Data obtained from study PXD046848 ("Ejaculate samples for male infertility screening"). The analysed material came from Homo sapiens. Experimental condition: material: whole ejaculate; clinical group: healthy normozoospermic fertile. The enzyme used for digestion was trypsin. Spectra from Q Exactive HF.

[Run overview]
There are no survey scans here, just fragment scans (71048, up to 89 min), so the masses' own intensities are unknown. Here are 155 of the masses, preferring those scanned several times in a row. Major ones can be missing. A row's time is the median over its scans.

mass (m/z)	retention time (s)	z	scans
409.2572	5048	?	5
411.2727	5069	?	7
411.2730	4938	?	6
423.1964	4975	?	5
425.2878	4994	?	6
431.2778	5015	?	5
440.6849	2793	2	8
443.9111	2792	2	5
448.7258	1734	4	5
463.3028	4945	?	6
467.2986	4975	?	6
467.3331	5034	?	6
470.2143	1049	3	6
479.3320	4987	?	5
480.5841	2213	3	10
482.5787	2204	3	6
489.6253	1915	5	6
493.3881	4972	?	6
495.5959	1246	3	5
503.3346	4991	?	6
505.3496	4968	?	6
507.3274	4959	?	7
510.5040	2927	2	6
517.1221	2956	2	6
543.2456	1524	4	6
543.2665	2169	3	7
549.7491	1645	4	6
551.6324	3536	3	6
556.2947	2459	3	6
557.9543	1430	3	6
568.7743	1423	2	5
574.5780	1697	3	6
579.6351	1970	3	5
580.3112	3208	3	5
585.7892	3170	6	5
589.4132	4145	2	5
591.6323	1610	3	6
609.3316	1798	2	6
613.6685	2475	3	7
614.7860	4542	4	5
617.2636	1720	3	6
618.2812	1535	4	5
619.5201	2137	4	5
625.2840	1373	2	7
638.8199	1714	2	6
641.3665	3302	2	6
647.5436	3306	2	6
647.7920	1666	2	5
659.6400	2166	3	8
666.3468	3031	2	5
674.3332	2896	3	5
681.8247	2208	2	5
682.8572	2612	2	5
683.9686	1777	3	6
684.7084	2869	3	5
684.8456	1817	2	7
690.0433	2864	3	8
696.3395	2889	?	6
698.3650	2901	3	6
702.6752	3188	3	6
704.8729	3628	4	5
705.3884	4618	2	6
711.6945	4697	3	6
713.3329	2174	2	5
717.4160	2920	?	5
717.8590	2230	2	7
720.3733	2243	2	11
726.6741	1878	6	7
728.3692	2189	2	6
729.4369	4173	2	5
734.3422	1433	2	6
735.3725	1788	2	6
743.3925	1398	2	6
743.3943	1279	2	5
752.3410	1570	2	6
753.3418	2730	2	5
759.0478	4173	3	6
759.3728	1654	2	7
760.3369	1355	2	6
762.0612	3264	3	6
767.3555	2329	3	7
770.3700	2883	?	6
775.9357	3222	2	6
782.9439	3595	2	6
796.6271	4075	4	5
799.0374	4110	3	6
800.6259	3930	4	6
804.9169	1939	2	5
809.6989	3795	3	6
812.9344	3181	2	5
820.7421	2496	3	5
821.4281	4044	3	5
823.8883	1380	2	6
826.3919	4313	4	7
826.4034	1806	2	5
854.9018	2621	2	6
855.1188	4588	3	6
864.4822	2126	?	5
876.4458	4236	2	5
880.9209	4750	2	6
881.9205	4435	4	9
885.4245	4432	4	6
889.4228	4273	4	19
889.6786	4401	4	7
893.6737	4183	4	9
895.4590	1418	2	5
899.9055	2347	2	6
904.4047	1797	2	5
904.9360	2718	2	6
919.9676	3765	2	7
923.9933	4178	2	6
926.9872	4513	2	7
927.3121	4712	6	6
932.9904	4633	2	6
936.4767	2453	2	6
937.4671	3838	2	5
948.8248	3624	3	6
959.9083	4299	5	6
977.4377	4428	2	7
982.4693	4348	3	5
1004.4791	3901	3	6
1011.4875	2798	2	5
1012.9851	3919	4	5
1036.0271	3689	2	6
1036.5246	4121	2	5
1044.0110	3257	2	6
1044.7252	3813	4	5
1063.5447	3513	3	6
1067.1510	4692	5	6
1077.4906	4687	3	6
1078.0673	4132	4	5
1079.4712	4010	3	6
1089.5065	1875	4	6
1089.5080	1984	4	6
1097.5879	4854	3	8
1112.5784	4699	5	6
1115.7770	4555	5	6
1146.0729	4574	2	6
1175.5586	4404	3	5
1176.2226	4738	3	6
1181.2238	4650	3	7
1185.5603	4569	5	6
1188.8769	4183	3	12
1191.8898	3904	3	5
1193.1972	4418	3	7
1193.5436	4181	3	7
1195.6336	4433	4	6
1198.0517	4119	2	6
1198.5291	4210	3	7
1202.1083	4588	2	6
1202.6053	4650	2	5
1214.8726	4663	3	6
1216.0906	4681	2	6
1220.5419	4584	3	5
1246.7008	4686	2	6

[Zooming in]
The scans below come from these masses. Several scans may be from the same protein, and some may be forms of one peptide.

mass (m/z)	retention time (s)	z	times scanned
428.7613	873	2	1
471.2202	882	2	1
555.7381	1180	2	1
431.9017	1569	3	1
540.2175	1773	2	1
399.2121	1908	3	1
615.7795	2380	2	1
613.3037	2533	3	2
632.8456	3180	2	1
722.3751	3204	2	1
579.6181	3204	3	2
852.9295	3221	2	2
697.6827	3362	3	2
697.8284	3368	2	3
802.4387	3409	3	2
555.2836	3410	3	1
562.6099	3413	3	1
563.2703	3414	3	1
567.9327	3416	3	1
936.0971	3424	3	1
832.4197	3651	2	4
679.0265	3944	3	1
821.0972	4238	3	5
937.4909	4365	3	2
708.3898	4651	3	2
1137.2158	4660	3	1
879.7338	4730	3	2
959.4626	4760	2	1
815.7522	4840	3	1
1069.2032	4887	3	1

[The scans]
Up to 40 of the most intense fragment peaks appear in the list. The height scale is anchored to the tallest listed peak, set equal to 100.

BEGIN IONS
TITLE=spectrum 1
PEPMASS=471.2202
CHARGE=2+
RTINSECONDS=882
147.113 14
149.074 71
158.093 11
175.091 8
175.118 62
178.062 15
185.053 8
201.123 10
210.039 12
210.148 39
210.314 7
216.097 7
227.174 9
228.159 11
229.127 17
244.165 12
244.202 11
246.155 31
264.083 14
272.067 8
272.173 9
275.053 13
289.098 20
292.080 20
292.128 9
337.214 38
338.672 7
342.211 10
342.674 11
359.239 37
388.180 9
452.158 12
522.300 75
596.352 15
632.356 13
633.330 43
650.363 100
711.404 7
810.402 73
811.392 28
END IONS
What each peak is: [(175.118, "y1 +R"), (246.155, "y2 +A"), (359.239, "y3 +L"), (522.300, "y4 +Y"), (650.363, "y5 +Q"), (810.402, "y6 +C(cam)"), (292.080, "b2 +MC(cam)"), (158.093, "y1-17"), (229.127, "y2-17"), (342.211, "y3-17"), (633.330, "y5-17"), (264.083, "a2"), (289.098, "int(C(cam)Q)"), (292.128, "int(QY)"), (452.158, "int(C(cam)QY)")]
Top hit: MC(cam)QYLAR - near certain

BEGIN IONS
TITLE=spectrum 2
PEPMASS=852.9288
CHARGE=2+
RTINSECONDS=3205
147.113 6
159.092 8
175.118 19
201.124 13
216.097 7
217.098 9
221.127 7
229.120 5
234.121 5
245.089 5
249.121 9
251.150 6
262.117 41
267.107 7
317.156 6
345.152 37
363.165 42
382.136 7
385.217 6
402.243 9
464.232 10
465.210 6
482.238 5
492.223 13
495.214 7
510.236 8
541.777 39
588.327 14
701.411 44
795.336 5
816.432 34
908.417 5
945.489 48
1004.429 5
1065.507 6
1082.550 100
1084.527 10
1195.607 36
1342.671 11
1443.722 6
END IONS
What each peak is: [(175.118, "y1 +R"), (402.243, "y3 +NI"), (588.327, "y4 +W"), (701.411, "y5 +I"), (816.432, "y6 +D"), (945.489, "y7 +E"), (1082.550, "y8 +H"), (541.777, "y8^2"), (1195.607, "y9 +I"), (1342.671, "y10 +F"), (1443.722, "y11 +T"), (262.117, "b2 +FN"), (363.165, "b3 +T"), (510.236, "b4 +F"), (1004.429, "b8"), (385.217, "y3-17"), (464.232, "y7-18^2"), (1065.507, "y8-17"), (245.089, "b2-17"), (345.152, "b3-18"), (492.223, "b4-18"), (234.121, "a2"), (482.238, "a4"), (216.097, "int(NT)"), (221.127, "int(TF-28)"), (249.121, "int(TF)"), (251.150, "int(IH)"), (267.107, "int(HE)"), (382.136, "int(HED)"), (495.214, "int(IHED)"), (159.092, "imm W")]
Top hit: FNTFIHEDIWNIR - near certain

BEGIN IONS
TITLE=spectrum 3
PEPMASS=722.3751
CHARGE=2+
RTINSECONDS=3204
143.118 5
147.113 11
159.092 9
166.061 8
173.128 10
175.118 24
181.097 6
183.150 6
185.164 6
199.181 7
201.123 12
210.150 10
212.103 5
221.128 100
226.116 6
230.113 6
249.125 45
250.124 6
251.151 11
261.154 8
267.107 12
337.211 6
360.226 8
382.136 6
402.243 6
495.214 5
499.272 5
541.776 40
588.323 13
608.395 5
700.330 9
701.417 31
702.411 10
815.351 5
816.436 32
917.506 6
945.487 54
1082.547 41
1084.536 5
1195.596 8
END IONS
Relative to scan 2, this peptide measures about 261.11 Da lighter. The peaks in common include scan 2's y1, y3, y4, y5, y6, y7, y8 and y8^2. Moved by the same mass: scan 2's b4 to 249.125 (b2 here).
What each peak is: [(175.118, "y1 +R"), (402.243, "y3 +NI"), (588.323, "y4 +W"), (701.417, "y5 +I"), (816.436, "y6 +D"), (945.487, "y7 +E"), (1082.547, "y8 +H"), (541.776, "y8^2"), (249.125, "b2 +TF"), (499.272, "b4 +IH"), (221.128, "a2"), (251.151, "int(IH)"), (382.136, "int(HED)"), (159.092, "imm W")]
Top hit: TFIHEDIWNIR - near certain

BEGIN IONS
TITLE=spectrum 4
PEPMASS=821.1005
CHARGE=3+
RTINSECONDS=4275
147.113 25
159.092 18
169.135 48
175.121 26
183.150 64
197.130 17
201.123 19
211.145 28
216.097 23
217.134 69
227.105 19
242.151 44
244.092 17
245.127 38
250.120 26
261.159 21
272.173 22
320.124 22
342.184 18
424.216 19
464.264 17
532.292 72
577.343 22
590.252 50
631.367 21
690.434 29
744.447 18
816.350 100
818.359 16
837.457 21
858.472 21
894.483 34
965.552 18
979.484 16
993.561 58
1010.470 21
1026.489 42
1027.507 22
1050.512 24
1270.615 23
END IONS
What each peak is: [(175.121, "y1 +R"), (272.173, "y2 +P"), (532.292, "y4 +PY"), (631.367, "y5 +V"), (744.447, "y6 +L")]
Top hit: FEGPLNVDLIEFQTNLVPYPR - very likely

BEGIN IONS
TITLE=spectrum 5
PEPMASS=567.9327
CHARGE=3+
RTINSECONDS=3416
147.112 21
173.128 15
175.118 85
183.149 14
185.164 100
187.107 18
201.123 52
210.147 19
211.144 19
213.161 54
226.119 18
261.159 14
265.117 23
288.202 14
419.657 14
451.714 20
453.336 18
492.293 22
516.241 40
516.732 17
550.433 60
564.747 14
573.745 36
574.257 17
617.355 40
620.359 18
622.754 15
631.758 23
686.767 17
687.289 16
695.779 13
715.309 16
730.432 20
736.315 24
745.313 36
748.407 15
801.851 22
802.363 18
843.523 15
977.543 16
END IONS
What each peak is: no assignments
Top hit: no reliable match

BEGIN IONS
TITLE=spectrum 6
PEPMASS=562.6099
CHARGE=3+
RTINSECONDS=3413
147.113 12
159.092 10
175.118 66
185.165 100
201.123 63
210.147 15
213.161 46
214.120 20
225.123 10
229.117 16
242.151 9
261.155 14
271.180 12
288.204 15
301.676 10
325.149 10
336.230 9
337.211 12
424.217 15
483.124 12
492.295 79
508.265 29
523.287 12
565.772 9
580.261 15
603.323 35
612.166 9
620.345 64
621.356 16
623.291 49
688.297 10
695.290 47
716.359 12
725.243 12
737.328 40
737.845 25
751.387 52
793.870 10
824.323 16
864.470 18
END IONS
What each peak is: [(175.118, "y1 +R"), (288.204, "y2 +I"), (492.295, "y4 +GF"), (620.345, "y5 +Q"), (751.387, "y6 +M"), (864.470, "y7 +I"), (565.772, "y9^2 +D(na)E"), (623.291, "y10^2 +D"), (737.328, "y12^2 +VE"), (793.870, "y13^2 +L"), (213.161, "b2 +VL"), (271.180, "y2-17"), (603.323, "y5-17"), (185.165, "a2"), (201.123, "int(VE-28)"), (229.117, "int(VE)")]
Top hit: VLVEDDEIMQGFIR with a sodium ion in place of a proton (+21.982 Da) (unlocalised) - very likely

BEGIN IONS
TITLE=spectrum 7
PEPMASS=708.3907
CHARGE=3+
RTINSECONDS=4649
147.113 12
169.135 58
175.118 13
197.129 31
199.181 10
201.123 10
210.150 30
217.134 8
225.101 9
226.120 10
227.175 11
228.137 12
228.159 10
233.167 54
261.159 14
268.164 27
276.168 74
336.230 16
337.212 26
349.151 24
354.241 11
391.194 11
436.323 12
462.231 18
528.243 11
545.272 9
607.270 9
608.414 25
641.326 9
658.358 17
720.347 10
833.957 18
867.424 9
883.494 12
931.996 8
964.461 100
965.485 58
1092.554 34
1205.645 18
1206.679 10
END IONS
What each peak is: [(175.118, "y1 +R"), (276.168, "y2 +T"), (391.194, "y3 +D"), (607.270, "y5 +SE"), (720.347, "y6 +L"), (867.424, "y7 +F"), (964.461, "y8 +P"), (1092.554, "y9 +K"), (1205.645, "y10 +I"), (833.957, "y14^2"), (883.494, "y15^2 +V"), (931.996, "y16^2 +P"), (261.159, "b2 +LF"), (233.167, "a2"), (169.135, "int(PV-28)"), (197.129, "int(PV)"), (199.181, "int(LI-28)"), (201.123, "int(LS)"), (227.175, "int(LI)"), (268.164, "int(PVA)"), (349.151, "int(AYN)"), (462.231, "int(AYNL)"), (545.272, "int(PVAYN)"), (658.358, "int(PVAYNL)")]
Top hit: LFPVAYNLIKPFLSEDTR - near certain

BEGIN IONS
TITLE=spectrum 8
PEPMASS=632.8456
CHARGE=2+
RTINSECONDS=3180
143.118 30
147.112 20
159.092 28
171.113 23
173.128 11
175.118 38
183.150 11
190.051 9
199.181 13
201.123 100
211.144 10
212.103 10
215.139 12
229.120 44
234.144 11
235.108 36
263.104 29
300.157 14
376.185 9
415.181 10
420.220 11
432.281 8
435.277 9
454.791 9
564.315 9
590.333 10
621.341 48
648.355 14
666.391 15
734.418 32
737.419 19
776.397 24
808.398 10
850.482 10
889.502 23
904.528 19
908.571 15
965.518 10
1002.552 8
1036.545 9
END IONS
What each peak is: [(147.112, "y1 +K"), (432.281, "y4 +TAL"), (666.391, "y6 +AY"), (737.419, "y7 +A"), (965.518, "y9 +DL"), (229.120, "b2 +DL"), (300.157, "b3 +A"), (415.181, "b4 +D"), (201.123, "a2")]
Top hit: DLADLAAYTALK - near certain

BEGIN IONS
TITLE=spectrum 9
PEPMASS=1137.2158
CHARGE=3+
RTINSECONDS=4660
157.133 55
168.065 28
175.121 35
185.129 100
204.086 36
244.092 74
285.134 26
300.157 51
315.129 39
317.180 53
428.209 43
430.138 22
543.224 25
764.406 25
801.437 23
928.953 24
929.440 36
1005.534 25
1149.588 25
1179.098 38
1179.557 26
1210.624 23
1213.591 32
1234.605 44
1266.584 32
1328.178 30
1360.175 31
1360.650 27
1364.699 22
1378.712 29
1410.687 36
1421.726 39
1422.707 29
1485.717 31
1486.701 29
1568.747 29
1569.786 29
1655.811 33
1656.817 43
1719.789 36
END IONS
What each peak is: [(175.121, "y1 +R"), (764.406, "y6"), (1213.591, "y11"), (1485.717, "y15"), (1719.789, "y17 +SF"), (185.129, "b2 +LA"), (1410.687, "y14-18"), (1655.811, "y17-64"), (929.440, "y18-18^2"), (157.133, "a2"), (1656.817, "y17-64 iso1")]
Top hit: LAEQC(cam)GGLQGFLIFRSFGGGTGSGFTSLLM(ox)ER - toss-up

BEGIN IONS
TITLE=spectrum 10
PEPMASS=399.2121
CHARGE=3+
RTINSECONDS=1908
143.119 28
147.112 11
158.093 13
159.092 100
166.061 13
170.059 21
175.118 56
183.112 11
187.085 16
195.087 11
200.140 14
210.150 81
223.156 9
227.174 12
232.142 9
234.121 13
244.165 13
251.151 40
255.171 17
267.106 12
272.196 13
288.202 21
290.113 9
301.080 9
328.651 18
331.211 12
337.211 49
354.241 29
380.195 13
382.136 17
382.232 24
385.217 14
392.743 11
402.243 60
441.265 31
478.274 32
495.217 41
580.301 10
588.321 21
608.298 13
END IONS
Compared with scan 3, the neutral mass is about 248.12 Da lighter. Shared peaks include that scan's y1, y3 and y4. Moved by the same mass: scan 3's b4 to 251.151 (b2 here).
What each peak is: [(175.118, "y1 +R"), (288.202, "y2 +I"), (402.243, "y3 +N"), (588.321, "y4 +W"), (251.151, "b2 +IH"), (380.195, "b3 +E"), (495.217, "b4 +D"), (608.298, "b5 +I"), (158.093, "y1-17"), (385.217, "y3-17"), (223.156, "a2"), (267.106, "int(HE)"), (382.136, "int(HED)"), (159.092, "imm W")]
Top hit: IHEDIWNIR - near certain

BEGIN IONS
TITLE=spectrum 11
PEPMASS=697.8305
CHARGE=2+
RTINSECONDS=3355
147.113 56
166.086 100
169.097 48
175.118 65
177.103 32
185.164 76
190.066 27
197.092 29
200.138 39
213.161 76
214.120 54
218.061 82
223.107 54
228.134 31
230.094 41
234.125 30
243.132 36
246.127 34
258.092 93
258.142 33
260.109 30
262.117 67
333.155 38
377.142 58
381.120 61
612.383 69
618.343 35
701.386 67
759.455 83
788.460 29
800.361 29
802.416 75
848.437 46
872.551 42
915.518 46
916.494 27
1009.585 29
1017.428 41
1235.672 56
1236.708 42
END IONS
What each peak is: [(166.086, "y1 +F"), (223.107, "y2 +G"), (213.161, "b2 +VL"), (800.361, "b7"), (333.155, "y3-18"), (185.164, "a2")]
Top hit: VLVEDDEIMQGF - likely

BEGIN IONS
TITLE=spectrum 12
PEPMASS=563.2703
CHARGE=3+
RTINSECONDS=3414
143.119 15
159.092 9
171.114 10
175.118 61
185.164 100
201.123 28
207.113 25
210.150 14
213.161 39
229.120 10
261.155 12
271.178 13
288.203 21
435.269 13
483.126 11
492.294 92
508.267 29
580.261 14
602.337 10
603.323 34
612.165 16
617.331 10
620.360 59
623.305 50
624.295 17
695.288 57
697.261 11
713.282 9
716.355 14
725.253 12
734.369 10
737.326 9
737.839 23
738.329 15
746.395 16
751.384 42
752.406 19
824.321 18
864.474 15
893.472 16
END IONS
Relative to scan 6, the neutral mass is about 1.98 Da heavier. Shared peaks include scan 6's b2, y1, y2, y4, y5, y6 and y7. Shifted by that mass, divided by the ion's charge: that scan's y12^2 to 738.329.
What each peak is: [(175.118, "y1 +R"), (288.203, "y2 +I"), (435.269, "y3 +F"), (492.294, "y4 +G"), (620.360, "y5 +Q"), (751.384, "y6 +M"), (864.474, "y7 +I"), (738.329, "y12^2"), (213.161, "b2 +VL"), (580.261, "b5 +VE(al)D"), (695.288, "b6 +D"), (824.321, "b7 +E"), (271.178, "y2-17"), (603.323, "y5-17"), (734.369, "y6-17"), (185.164, "a2")]
Top hit: VLVEDDEIMQGFIR with an aluminium ion in place of three protons (+23.958 Da) (unlocalised) - very likely

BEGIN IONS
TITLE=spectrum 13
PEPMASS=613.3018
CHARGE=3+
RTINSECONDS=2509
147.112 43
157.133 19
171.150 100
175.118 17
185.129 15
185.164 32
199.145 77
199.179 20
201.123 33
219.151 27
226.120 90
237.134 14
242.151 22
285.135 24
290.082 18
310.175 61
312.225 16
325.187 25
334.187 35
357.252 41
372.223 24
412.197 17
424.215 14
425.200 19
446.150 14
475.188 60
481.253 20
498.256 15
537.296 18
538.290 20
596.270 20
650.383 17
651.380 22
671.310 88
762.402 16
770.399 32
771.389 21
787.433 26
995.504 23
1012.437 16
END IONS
What each peak is: [(475.188, "y4"), (671.310, "y6 +PV"), (995.504, "y9 +PQV"), (498.256, "y9^2"), (199.145, "b2 +VV"), (312.225, "b3 +I"), (171.150, "a2"), (325.187, "int(PQV)"), (334.187, "int(PVH)"), (481.253, "int(PVHF)")]
Top hit: VVIAC(cam)EGNPQVPVHFDG - very likely

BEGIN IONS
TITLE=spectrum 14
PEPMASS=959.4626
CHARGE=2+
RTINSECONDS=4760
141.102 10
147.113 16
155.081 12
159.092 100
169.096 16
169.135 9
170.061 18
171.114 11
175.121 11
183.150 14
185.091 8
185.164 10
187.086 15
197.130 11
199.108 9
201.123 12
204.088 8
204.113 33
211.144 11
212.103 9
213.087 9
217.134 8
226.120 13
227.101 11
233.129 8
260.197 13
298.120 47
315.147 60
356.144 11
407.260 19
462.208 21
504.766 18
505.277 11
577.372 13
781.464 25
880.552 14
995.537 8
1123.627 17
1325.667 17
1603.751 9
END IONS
What each peak is: [(147.113, "y1 +K"), (260.197, "y2 +L"), (407.260, "y3 +F"), (577.372, "y5 +GI"), (781.464, "y7 +GF"), (995.537, "y9 +DV"), (1123.627, "y11 +GA"), (1325.667, "y13 +SD"), (1603.751, "y15 +FM"), (315.147, "b2 +WQ"), (462.208, "b3 +F"), (298.120, "b2-17"), (171.114, "int(GI)"), (159.092, "imm W")]
Top hit: WQFMSDGADVGFGIFLK - near certain

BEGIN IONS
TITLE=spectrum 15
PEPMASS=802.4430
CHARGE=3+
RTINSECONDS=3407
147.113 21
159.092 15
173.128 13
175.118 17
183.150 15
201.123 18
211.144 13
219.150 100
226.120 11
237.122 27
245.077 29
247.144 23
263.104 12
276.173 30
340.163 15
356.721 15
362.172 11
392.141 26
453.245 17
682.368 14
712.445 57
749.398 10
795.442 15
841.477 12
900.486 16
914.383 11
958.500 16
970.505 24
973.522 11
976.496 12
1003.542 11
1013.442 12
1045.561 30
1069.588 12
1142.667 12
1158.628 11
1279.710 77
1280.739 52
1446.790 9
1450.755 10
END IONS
What each peak is: no assignments
Top hit: none found

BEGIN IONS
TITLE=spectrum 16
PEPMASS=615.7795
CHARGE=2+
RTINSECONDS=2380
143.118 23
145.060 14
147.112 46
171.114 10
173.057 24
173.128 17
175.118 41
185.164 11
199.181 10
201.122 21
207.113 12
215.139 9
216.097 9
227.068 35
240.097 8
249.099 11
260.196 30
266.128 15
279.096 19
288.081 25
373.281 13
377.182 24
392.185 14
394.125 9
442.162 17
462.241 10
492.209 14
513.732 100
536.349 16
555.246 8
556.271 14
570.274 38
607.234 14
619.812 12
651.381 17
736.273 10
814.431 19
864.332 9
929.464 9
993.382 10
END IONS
What each peak is: [(147.112, "y1 +K"), (260.196, "y2 +I"), (373.281, "y3 +L"), (536.349, "y4 +Y"), (651.381, "y5 +D"), (814.431, "y6 +Y"), (929.464, "y7 +D"), (227.068, "b2-18"), (288.081, "int(DGD)"), (394.125, "int(DYD)"), (442.162, "int(YDY)"), (555.246, "int(YDYL)")]
Top hit: (ac)-SDGDYDYLIK - near certain

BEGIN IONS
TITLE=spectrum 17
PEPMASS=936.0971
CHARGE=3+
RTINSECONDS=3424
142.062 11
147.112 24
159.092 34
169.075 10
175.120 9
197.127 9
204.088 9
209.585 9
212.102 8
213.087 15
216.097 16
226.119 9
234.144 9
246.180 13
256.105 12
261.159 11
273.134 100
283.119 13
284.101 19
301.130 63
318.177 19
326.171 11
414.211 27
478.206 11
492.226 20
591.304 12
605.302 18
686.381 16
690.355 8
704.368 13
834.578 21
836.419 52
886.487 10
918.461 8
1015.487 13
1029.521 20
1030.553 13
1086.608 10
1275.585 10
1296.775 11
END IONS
What each peak is: [(147.112, "y1 +K"), (261.159, "y2 +N"), (318.177, "y3 +G"), (478.206, "y4 +C(cam)"), (591.304, "y5 +L"), (690.355, "y6 +V"), (918.461, "y8 +DI"), (301.130, "b2 +NW"), (414.211, "b3 +I"), (283.119, "b2-18"), (284.101, "b2-17"), (273.134, "a2"), (212.102, "int(NP)"), (213.087, "int(PD)"), (216.097, "int(SQ)"), (326.171, "int(PDI)"), (159.092, "imm W")]
Top hit: NWISQLQM(ox)HAYC(cam)ENPDIVLC(cam)GNK - very likely

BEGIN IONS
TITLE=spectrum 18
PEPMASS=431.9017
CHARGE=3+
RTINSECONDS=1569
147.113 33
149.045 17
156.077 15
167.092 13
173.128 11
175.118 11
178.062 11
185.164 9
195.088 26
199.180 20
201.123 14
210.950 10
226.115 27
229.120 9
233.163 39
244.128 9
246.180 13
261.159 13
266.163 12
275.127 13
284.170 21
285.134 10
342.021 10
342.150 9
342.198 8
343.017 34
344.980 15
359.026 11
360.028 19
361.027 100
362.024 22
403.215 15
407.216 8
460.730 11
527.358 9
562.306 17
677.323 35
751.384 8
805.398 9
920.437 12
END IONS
What each peak is: [(147.113, "y1 +K"), (246.180, "y2 +V"), (173.128, "y3^2 +V"), (562.306, "y5 +GC(cam)"), (677.323, "y6 +N(deam)"), (403.215, "y7^2 +K"), (920.437, "y8 +D"), (460.730, "y8^2"), (261.159, "b2 +FL"), (233.163, "a2")]
Top hit: FLIDKN(deam)GC(cam)VVK - near certain

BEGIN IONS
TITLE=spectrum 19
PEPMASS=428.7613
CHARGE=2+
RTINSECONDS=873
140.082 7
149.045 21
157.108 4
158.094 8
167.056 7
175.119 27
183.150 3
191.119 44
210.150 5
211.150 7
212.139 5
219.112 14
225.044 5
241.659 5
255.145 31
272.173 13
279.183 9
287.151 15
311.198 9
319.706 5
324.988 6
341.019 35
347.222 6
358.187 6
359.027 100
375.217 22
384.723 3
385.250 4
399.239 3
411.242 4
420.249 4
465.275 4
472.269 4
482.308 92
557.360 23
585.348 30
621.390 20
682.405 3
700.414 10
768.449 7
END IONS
What each peak is: [(175.119, "y1 +R"), (272.173, "y2 +P"), (385.250, "y3 +L"), (482.308, "y4 +P"), (241.659, "y4^2"), (319.706, "y5^2 +R"), (219.112, "b2 +AF"), (375.217, "b3 +R"), (472.269, "b4 +P"), (585.348, "b5 +L"), (682.405, "b6 +P"), (157.108, "y1-18"), (158.094, "y1-17"), (255.145, "y2-17"), (465.275, "y4-17"), (621.390, "y5-17"), (311.198, "y5-17^2"), (768.449, "y6-17"), (384.723, "y6-17^2"), (358.187, "b3-17"), (191.119, "a2"), (347.222, "a3"), (420.249, "parent-17^2")]
Top hit: AFRPLPR - near certain

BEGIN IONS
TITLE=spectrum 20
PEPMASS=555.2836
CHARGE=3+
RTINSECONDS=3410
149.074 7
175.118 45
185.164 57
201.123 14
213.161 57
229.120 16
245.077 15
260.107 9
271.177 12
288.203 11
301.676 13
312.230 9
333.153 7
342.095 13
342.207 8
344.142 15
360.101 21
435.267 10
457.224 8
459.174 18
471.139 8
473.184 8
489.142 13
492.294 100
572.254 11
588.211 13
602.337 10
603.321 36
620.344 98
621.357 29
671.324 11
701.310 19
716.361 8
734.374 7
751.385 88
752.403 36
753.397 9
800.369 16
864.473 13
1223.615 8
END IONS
Against scan 6, this peptide measures about 21.98 Da lighter. The peaks in common include that scan's b2, y1, y2, y4, y5, y6 and y7.
What each peak is: [(175.118, "y1 +R"), (288.203, "y2 +I"), (435.267, "y3 +F"), (492.294, "y4 +G"), (620.344, "y5 +Q"), (751.385, "y6 +M"), (864.473, "y7 +I"), (213.161, "b2 +VL"), (312.230, "b3 +V"), (671.324, "b6 +EDD"), (800.369, "b7 +E"), (271.177, "y2-17"), (603.321, "y5-17"), (734.374, "y6-17"), (185.164, "a2"), (201.123, "int(VE-28)"), (229.120, "int(VE)"), (245.077, "int(ED)"), (260.107, "int(MQ)"), (333.153, "int(QGF)"), (342.095, "int(EDD-18)"), (344.142, "int(VED)"), (360.101, "int(EDD)"), (459.174, "int(VEDD)"), (473.184, "int(DDEI)"), (489.142, "int(EDDE)")]
Top hit: VLVEDDEIMQGFIR - near certain

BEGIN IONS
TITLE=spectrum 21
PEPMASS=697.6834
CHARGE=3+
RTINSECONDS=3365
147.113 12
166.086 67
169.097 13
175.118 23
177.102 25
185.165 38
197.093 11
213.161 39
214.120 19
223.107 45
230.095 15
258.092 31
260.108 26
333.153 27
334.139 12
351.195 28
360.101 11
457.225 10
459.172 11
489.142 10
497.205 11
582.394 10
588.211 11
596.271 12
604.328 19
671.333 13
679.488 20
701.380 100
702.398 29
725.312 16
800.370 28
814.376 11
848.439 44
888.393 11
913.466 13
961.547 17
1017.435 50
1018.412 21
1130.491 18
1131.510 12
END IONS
What each peak is: [(175.118, "y1 +R"), (604.328, "y5"), (701.380, "y6 +P"), (351.195, "y6^2"), (848.439, "y7 +F"), (961.547, "y8 +L"), (497.205, "b5"), (596.271, "b6 +V"), (725.312, "b7 +E"), (888.393, "b8 +Y"), (1017.435, "b9 +E"), (1130.491, "b10 +I")]
Top hit: GSSHQVEYEILFPGC(cam)VLR - near certain

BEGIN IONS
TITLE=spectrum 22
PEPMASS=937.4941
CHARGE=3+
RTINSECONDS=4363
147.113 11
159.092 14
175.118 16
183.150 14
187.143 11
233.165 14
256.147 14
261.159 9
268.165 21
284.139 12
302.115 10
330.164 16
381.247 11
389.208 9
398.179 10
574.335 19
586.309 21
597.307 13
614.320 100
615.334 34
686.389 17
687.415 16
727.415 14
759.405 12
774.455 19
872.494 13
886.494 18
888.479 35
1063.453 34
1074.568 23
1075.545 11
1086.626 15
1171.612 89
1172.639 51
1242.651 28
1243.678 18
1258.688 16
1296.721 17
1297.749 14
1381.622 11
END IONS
What each peak is: no assignments
Top hit: no confident match

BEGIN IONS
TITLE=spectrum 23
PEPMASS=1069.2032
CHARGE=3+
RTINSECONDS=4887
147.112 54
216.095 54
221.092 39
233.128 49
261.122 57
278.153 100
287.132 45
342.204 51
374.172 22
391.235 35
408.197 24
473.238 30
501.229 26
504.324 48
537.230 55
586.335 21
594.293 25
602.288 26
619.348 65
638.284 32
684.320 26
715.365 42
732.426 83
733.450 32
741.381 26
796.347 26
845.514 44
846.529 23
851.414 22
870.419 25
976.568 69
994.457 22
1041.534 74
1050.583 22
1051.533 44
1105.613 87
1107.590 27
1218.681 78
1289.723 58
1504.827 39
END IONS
What each peak is: [(147.112, "y1 +K"), (278.153, "y2 +M"), (391.235, "y3 +I"), (504.324, "y4 +L"), (619.348, "y5 +D"), (732.426, "y6 +L"), (845.514, "y7 +L"), (976.568, "y8 +M"), (1105.613, "y9 +E"), (1218.681, "y10 +I"), (1289.723, "y11 +A"), (1504.827, "y13 +SQ"), (221.092, "b2 +YG"), (594.293, "b5 +IPY"), (870.419, "b7 +FE"), (261.122, "y2-17"), (216.095, "int(TN)"), (287.132, "int(SQA)"), (342.204, "int(LLD)"), (374.172, "int(IEM)"), (473.238, "int(MLLD)"), (537.230, "int(PYFE)"), (638.284, "int(PYFET)")]
Top hit: YGIPYFETSAAN(deam)GTNISQAIEMLLDLIMK at M+1 - toss-up / YGIPYFETSAANGTNISQAIEMLLDLIMK at M+2 - long shot / YGIPYFETSAANGTN(deam)ISQAIEMLLDLIMK at M+1 - long shot

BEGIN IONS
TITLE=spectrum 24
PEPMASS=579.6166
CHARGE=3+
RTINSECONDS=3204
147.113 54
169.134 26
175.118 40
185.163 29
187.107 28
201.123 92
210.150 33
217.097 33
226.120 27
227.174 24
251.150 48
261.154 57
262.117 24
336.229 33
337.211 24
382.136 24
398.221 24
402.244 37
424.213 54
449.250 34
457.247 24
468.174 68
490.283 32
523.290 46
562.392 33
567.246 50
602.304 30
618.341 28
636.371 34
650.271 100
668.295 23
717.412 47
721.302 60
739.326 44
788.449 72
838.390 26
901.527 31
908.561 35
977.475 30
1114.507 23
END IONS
What each peak is: [(175.118, "y1 +R"), (402.244, "y3 +NI"), (977.475, "y7"), (1114.507, "y8 +H"), (262.117, "b2 +FN"), (668.295, "b10^2"), (602.304, "y4-18")]
Top hit: FNTFIHEDIW(diox)NIR - toss-up

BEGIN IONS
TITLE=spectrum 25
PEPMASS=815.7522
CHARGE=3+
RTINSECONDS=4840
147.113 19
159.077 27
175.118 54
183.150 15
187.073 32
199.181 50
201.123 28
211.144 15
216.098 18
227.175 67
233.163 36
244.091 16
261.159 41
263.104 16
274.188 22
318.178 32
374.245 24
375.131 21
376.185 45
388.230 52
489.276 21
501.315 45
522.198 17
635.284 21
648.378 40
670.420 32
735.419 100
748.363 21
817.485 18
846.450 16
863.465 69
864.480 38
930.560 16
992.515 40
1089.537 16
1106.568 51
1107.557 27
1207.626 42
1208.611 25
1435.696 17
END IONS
What each peak is: [(175.118, "y1 +R"), (274.188, "y2 +V"), (388.230, "y3 +N"), (501.315, "y4 +L"), (648.378, "y5 +F"), (735.419, "y6 +S"), (863.465, "y7 +Q"), (992.515, "y8 +E"), (1106.568, "y9 +N"), (1207.626, "y10 +T"), (1435.696, "y12 +DL"), (187.073, "b2 +DA"), (375.131, "b4 +MG"), (522.198, "b5 +F"), (635.284, "b6 +L"), (748.363, "b7 +L"), (846.450, "y7-17"), (1089.537, "y9-17"), (159.077, "a2"), (199.181, "int(LL-28)"), (216.098, "int(TN)"), (227.175, "int(LL)"), (233.163, "int(FL-28)"), (244.091, "int(NE)"), (261.159, "int(FL)"), (263.104, "int(FD)"), (318.178, "int(GFL)"), (374.245, "int(FLL)"), (376.185, "int(LFD)")]
Top hit: DAMGFLLLFDLTNEQSFLNVR at M+2 - near certain

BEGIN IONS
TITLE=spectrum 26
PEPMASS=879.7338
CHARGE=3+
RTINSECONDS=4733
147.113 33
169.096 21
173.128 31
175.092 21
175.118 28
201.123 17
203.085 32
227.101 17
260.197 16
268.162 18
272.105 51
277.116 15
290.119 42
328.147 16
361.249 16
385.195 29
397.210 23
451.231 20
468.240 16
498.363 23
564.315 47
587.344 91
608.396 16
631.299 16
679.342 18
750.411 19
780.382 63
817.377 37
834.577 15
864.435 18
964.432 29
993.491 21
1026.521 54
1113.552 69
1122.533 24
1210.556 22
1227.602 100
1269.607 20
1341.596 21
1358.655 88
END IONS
What each peak is: [(147.113, "y1 +K"), (260.197, "y2 +L"), (361.249, "y3 +T"), (587.344, "y5 +PE"), (750.411, "y6 +Y"), (864.435, "y7 +N"), (993.491, "y8 +E"), (1122.533, "y9 +E"), (1269.607, "y10 +F"), (169.096, "b2 +PA"), (268.162, "b3 +V"), (397.210, "b4 +E"), (468.240, "b5 +A"), (631.299, "b6 +Y"), (817.377, "b8 +GE"), (964.432, "b9 +F")]
Top hit: PAVEAYGEFLC(cam)MFEENYPETLK - near certain

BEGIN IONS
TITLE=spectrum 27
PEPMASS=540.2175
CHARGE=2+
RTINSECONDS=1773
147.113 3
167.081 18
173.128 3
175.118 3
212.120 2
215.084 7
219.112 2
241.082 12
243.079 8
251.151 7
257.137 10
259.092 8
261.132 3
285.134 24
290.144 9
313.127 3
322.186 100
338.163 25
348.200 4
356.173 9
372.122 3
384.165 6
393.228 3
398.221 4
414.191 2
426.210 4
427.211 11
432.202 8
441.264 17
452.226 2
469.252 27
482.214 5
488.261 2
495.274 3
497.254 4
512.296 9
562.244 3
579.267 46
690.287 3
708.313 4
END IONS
What each peak is: [(322.186, "y2 +RF"), (482.214, "y3 +C(cam)"), (579.267, "y4 +P"), (708.313, "y5 +E"), (243.079, "b2 +(pyro)-QM"), (372.122, "b3 +E"), (562.244, "y4-17"), (215.084, "a2"), (241.082, "int(EE-18)"), (259.092, "int(EE)"), (414.191, "int(PC(cam)R)")]
Top hit: (pyro)-QMEEPC(cam)RF - near certain

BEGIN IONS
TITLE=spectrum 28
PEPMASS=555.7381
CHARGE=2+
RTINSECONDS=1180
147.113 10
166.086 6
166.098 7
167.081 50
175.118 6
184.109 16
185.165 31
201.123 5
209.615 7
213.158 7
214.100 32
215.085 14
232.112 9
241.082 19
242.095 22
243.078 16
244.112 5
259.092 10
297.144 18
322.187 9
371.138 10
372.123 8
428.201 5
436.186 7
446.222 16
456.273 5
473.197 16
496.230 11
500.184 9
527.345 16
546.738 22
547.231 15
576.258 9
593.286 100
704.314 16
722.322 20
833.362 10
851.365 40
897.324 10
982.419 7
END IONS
What each peak is: [(166.086, "y1 +F"), (322.187, "y2 +R"), (496.230, "y3 +C(pam)"), (593.286, "y4 +P"), (297.144, "y4^2"), (722.322, "y5 +E"), (851.365, "y6 +E"), (982.419, "y7 +M"), (473.197, "b7^2"), (576.258, "y4-17"), (704.314, "y5-18"), (833.362, "y6-18"), (242.095, "b2-18"), (243.078, "b2-17"), (371.138, "b3-18"), (372.123, "b3-17"), (500.184, "b4-18"), (232.112, "a2"), (546.738, "parent-18^2"), (547.231, "parent-17^2"), (241.082, "int(EE-18)"), (259.092, "int(EE)")]
Top hit: QMEEPC(pam)RF - very likely

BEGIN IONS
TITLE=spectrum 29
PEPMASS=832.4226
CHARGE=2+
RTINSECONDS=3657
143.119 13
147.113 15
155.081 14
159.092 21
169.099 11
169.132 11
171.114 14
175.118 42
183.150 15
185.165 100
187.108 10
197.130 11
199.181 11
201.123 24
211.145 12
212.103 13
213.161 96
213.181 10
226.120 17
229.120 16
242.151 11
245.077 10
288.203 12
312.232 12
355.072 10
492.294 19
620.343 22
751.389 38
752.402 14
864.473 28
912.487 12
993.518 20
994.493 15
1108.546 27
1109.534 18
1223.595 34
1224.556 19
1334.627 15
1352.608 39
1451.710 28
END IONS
Same neutral mass as scan 20, in a different charge state, but 4 min later. Shared peaks include scan 20's b2, b3, y1, y2, y4, y5, y6 and y7.
What each peak is: [(175.118, "y1 +R"), (288.203, "y2 +I"), (492.294, "y4 +GF"), (620.343, "y5 +Q"), (751.389, "y6 +M"), (864.473, "y7 +I"), (993.518, "y8 +E"), (1108.546, "y9 +D"), (1223.595, "y10 +D"), (1352.608, "y11 +E"), (1451.710, "y12 +V"), (213.161, "b2 +VL"), (312.232, "b3 +V"), (1334.627, "y11-18"), (185.165, "a2"), (201.123, "int(VE-28)"), (229.120, "int(VE)"), (245.077, "int(ED)")]
Top hit: VLVEDDEIMQGFIR - near certain

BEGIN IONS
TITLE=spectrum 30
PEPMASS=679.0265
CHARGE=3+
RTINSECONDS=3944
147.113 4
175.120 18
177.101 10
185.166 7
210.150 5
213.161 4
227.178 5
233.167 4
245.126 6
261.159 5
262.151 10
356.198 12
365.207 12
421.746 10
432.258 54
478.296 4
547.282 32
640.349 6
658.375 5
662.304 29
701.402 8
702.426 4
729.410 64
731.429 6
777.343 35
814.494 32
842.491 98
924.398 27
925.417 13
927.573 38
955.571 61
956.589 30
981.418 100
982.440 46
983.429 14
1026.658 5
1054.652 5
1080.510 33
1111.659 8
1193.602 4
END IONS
What each peak is: [(175.120, "y1 +R"), (262.151, "y2 +S"), (432.258, "y4 +GI"), (547.282, "y5 +D"), (662.304, "y6 +D"), (777.343, "y7 +D"), (924.398, "y8 +F"), (981.418, "y9 +G"), (1080.510, "y10 +V"), (1193.602, "y11 +I"), (658.375, "b6"), (729.410, "b7 +A"), (365.207, "b7^2"), (842.491, "b8 +L"), (421.746, "b8^2"), (955.571, "b9 +I"), (478.296, "b9^2"), (1054.652, "b10 +V"), (1111.659, "b11 +G"), (245.126, "y2-17"), (640.349, "b6-18"), (356.198, "b7-18^2"), (814.494, "a8"), (185.166, "int(IV-28)"), (213.161, "int(IV)"), (227.178, "int(LI)")]
Top hit: RPFGISALIVGFDDDGISR - near certain

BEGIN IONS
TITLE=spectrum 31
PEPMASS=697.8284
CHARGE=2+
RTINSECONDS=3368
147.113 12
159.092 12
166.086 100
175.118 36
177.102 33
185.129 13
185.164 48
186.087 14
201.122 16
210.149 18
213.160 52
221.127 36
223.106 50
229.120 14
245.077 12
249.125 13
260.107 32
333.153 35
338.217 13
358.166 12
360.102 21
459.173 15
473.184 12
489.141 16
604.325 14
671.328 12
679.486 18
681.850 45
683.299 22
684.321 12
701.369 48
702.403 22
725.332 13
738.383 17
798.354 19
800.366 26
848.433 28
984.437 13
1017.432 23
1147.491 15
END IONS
Compared with scan 20, this peptide measures about 269.19 Da lighter. Shared peaks include that scan's b2, b6 and b7. Moved by the same mass: scan 20's y3 to 166.086 (y1 here), y4 to 223.106 (y2 here).
What each peak is: [(166.086, "y1 +F"), (223.106, "y2 +G"), (213.160, "b2 +VL"), (671.328, "b6"), (800.366, "b7 +E"), (333.153, "y3-18"), (185.164, "a2"), (360.102, "int(EDD)"), (459.173, "int(VEDD)"), (473.184, "int(DDEI)")]
Top hit: VLVEDDEIMQGF - very likely

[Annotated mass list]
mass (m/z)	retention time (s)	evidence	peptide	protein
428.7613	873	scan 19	AFRPLPR	PAEP
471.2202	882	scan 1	MC(cam)QYLAR	PAEP
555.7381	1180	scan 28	QMEEPC(pam)RF	PAEP
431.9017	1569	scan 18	FLIDKN(deam)GC(cam)VVK	GPX4
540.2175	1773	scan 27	(pyro)-QMEEPC(cam)RF	PAEP
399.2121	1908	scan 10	IHEDIWNIR	RNASE4
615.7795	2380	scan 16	(ac)-SDGDYDYLIK	RAB27A
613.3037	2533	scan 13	VVIAC(cam)EGNPQVPVHFDG	RNASE4
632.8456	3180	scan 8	DLADLAAYTALK	LAMA5
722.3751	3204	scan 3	TFIHEDIWNIR	RNASE4
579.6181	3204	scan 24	FNTFIHEDIW(diox)NIR (only a guess)	RNASE4, if the peptide is right
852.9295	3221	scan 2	FNTFIHEDIWNIR	RNASE4
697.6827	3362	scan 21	GSSHQVEYEILFPGC(cam)VLR	SEC14L2 (or a close relative)
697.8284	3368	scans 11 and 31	VLVEDDEIMQGF	PAEP
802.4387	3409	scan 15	not assigned	-
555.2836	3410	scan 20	VLVEDDEIMQGFIR	PAEP
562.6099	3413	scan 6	VLVEDDEIMQGFIR + a sodium ion in place of a proton (+21.982 Da) (site open)	PAEP
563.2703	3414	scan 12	VLVEDDEIMQGFIR with an aluminium ion in place of three protons (+23.958 Da); the site is not settled	PAEP
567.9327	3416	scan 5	not assigned	-
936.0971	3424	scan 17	NWISQLQM(ox)HAYC(cam)ENPDIVLC(cam)GNK	RAB27A
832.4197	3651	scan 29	VLVEDDEIMQGFIR	PAEP
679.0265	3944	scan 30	RPFGISALIVGFDDDGISR	PSMA8
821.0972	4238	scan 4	FEGPLNVDLIEFQTNLVPYPR	TUBAL3
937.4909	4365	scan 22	not assigned	-
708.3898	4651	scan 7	LFPVAYNLIKPFLSEDTR	SEC14L2
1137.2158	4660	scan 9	LAEQC(cam)GGLQGFLIFRSFGGGTGSGFTSLLM(ox)ER (uncertain)	TUBAL3, if the peptide is right
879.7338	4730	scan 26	PAVEAYGEFLC(cam)MFEENYPETLK	SEC14L2
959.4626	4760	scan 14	WQFMSDGADVGFGIFLK	SEC14L2
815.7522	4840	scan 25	DAMGFLLLFDLTNEQSFLNVR at M+2	RAB27A
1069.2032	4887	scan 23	YGIPYFETSAAN(deam)GTNISQAIEMLLDLIMK at M+1 (uncertain)	RAB27A

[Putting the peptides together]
- Scans 1, 6, 12, 19, 20, 27, 28, 29 and 31: 5 peptides of Glycodelin (PAEP, P09466). These scans cover residues 136-163 and 173-180 of its 180 residues. Scan 11 may belong here too.
- Scans 2, 3, 10 and 13: 4 peptides of Ribonuclease 4 (RNASE4, P34096). These scans cover residues 70-82 and 131-147 of its 147 residues. Scan 24 may belong here too.
- Scans 7, 14, 21 and 26: 4 peptides of SEC14-like protein 2 (SEC14L2, O76054). These scans cover residues 166-187, 197-214 and 287-321 of its 403 residues. 1 of the peptides could also come from a close relative.
- Scans 16, 17, 23 and 25: 4 peptides of Ras-related protein Rab-27A (RAB27A, P51159). These scans cover residues 2-11, 91-134 and 155-183 of its 221 residues.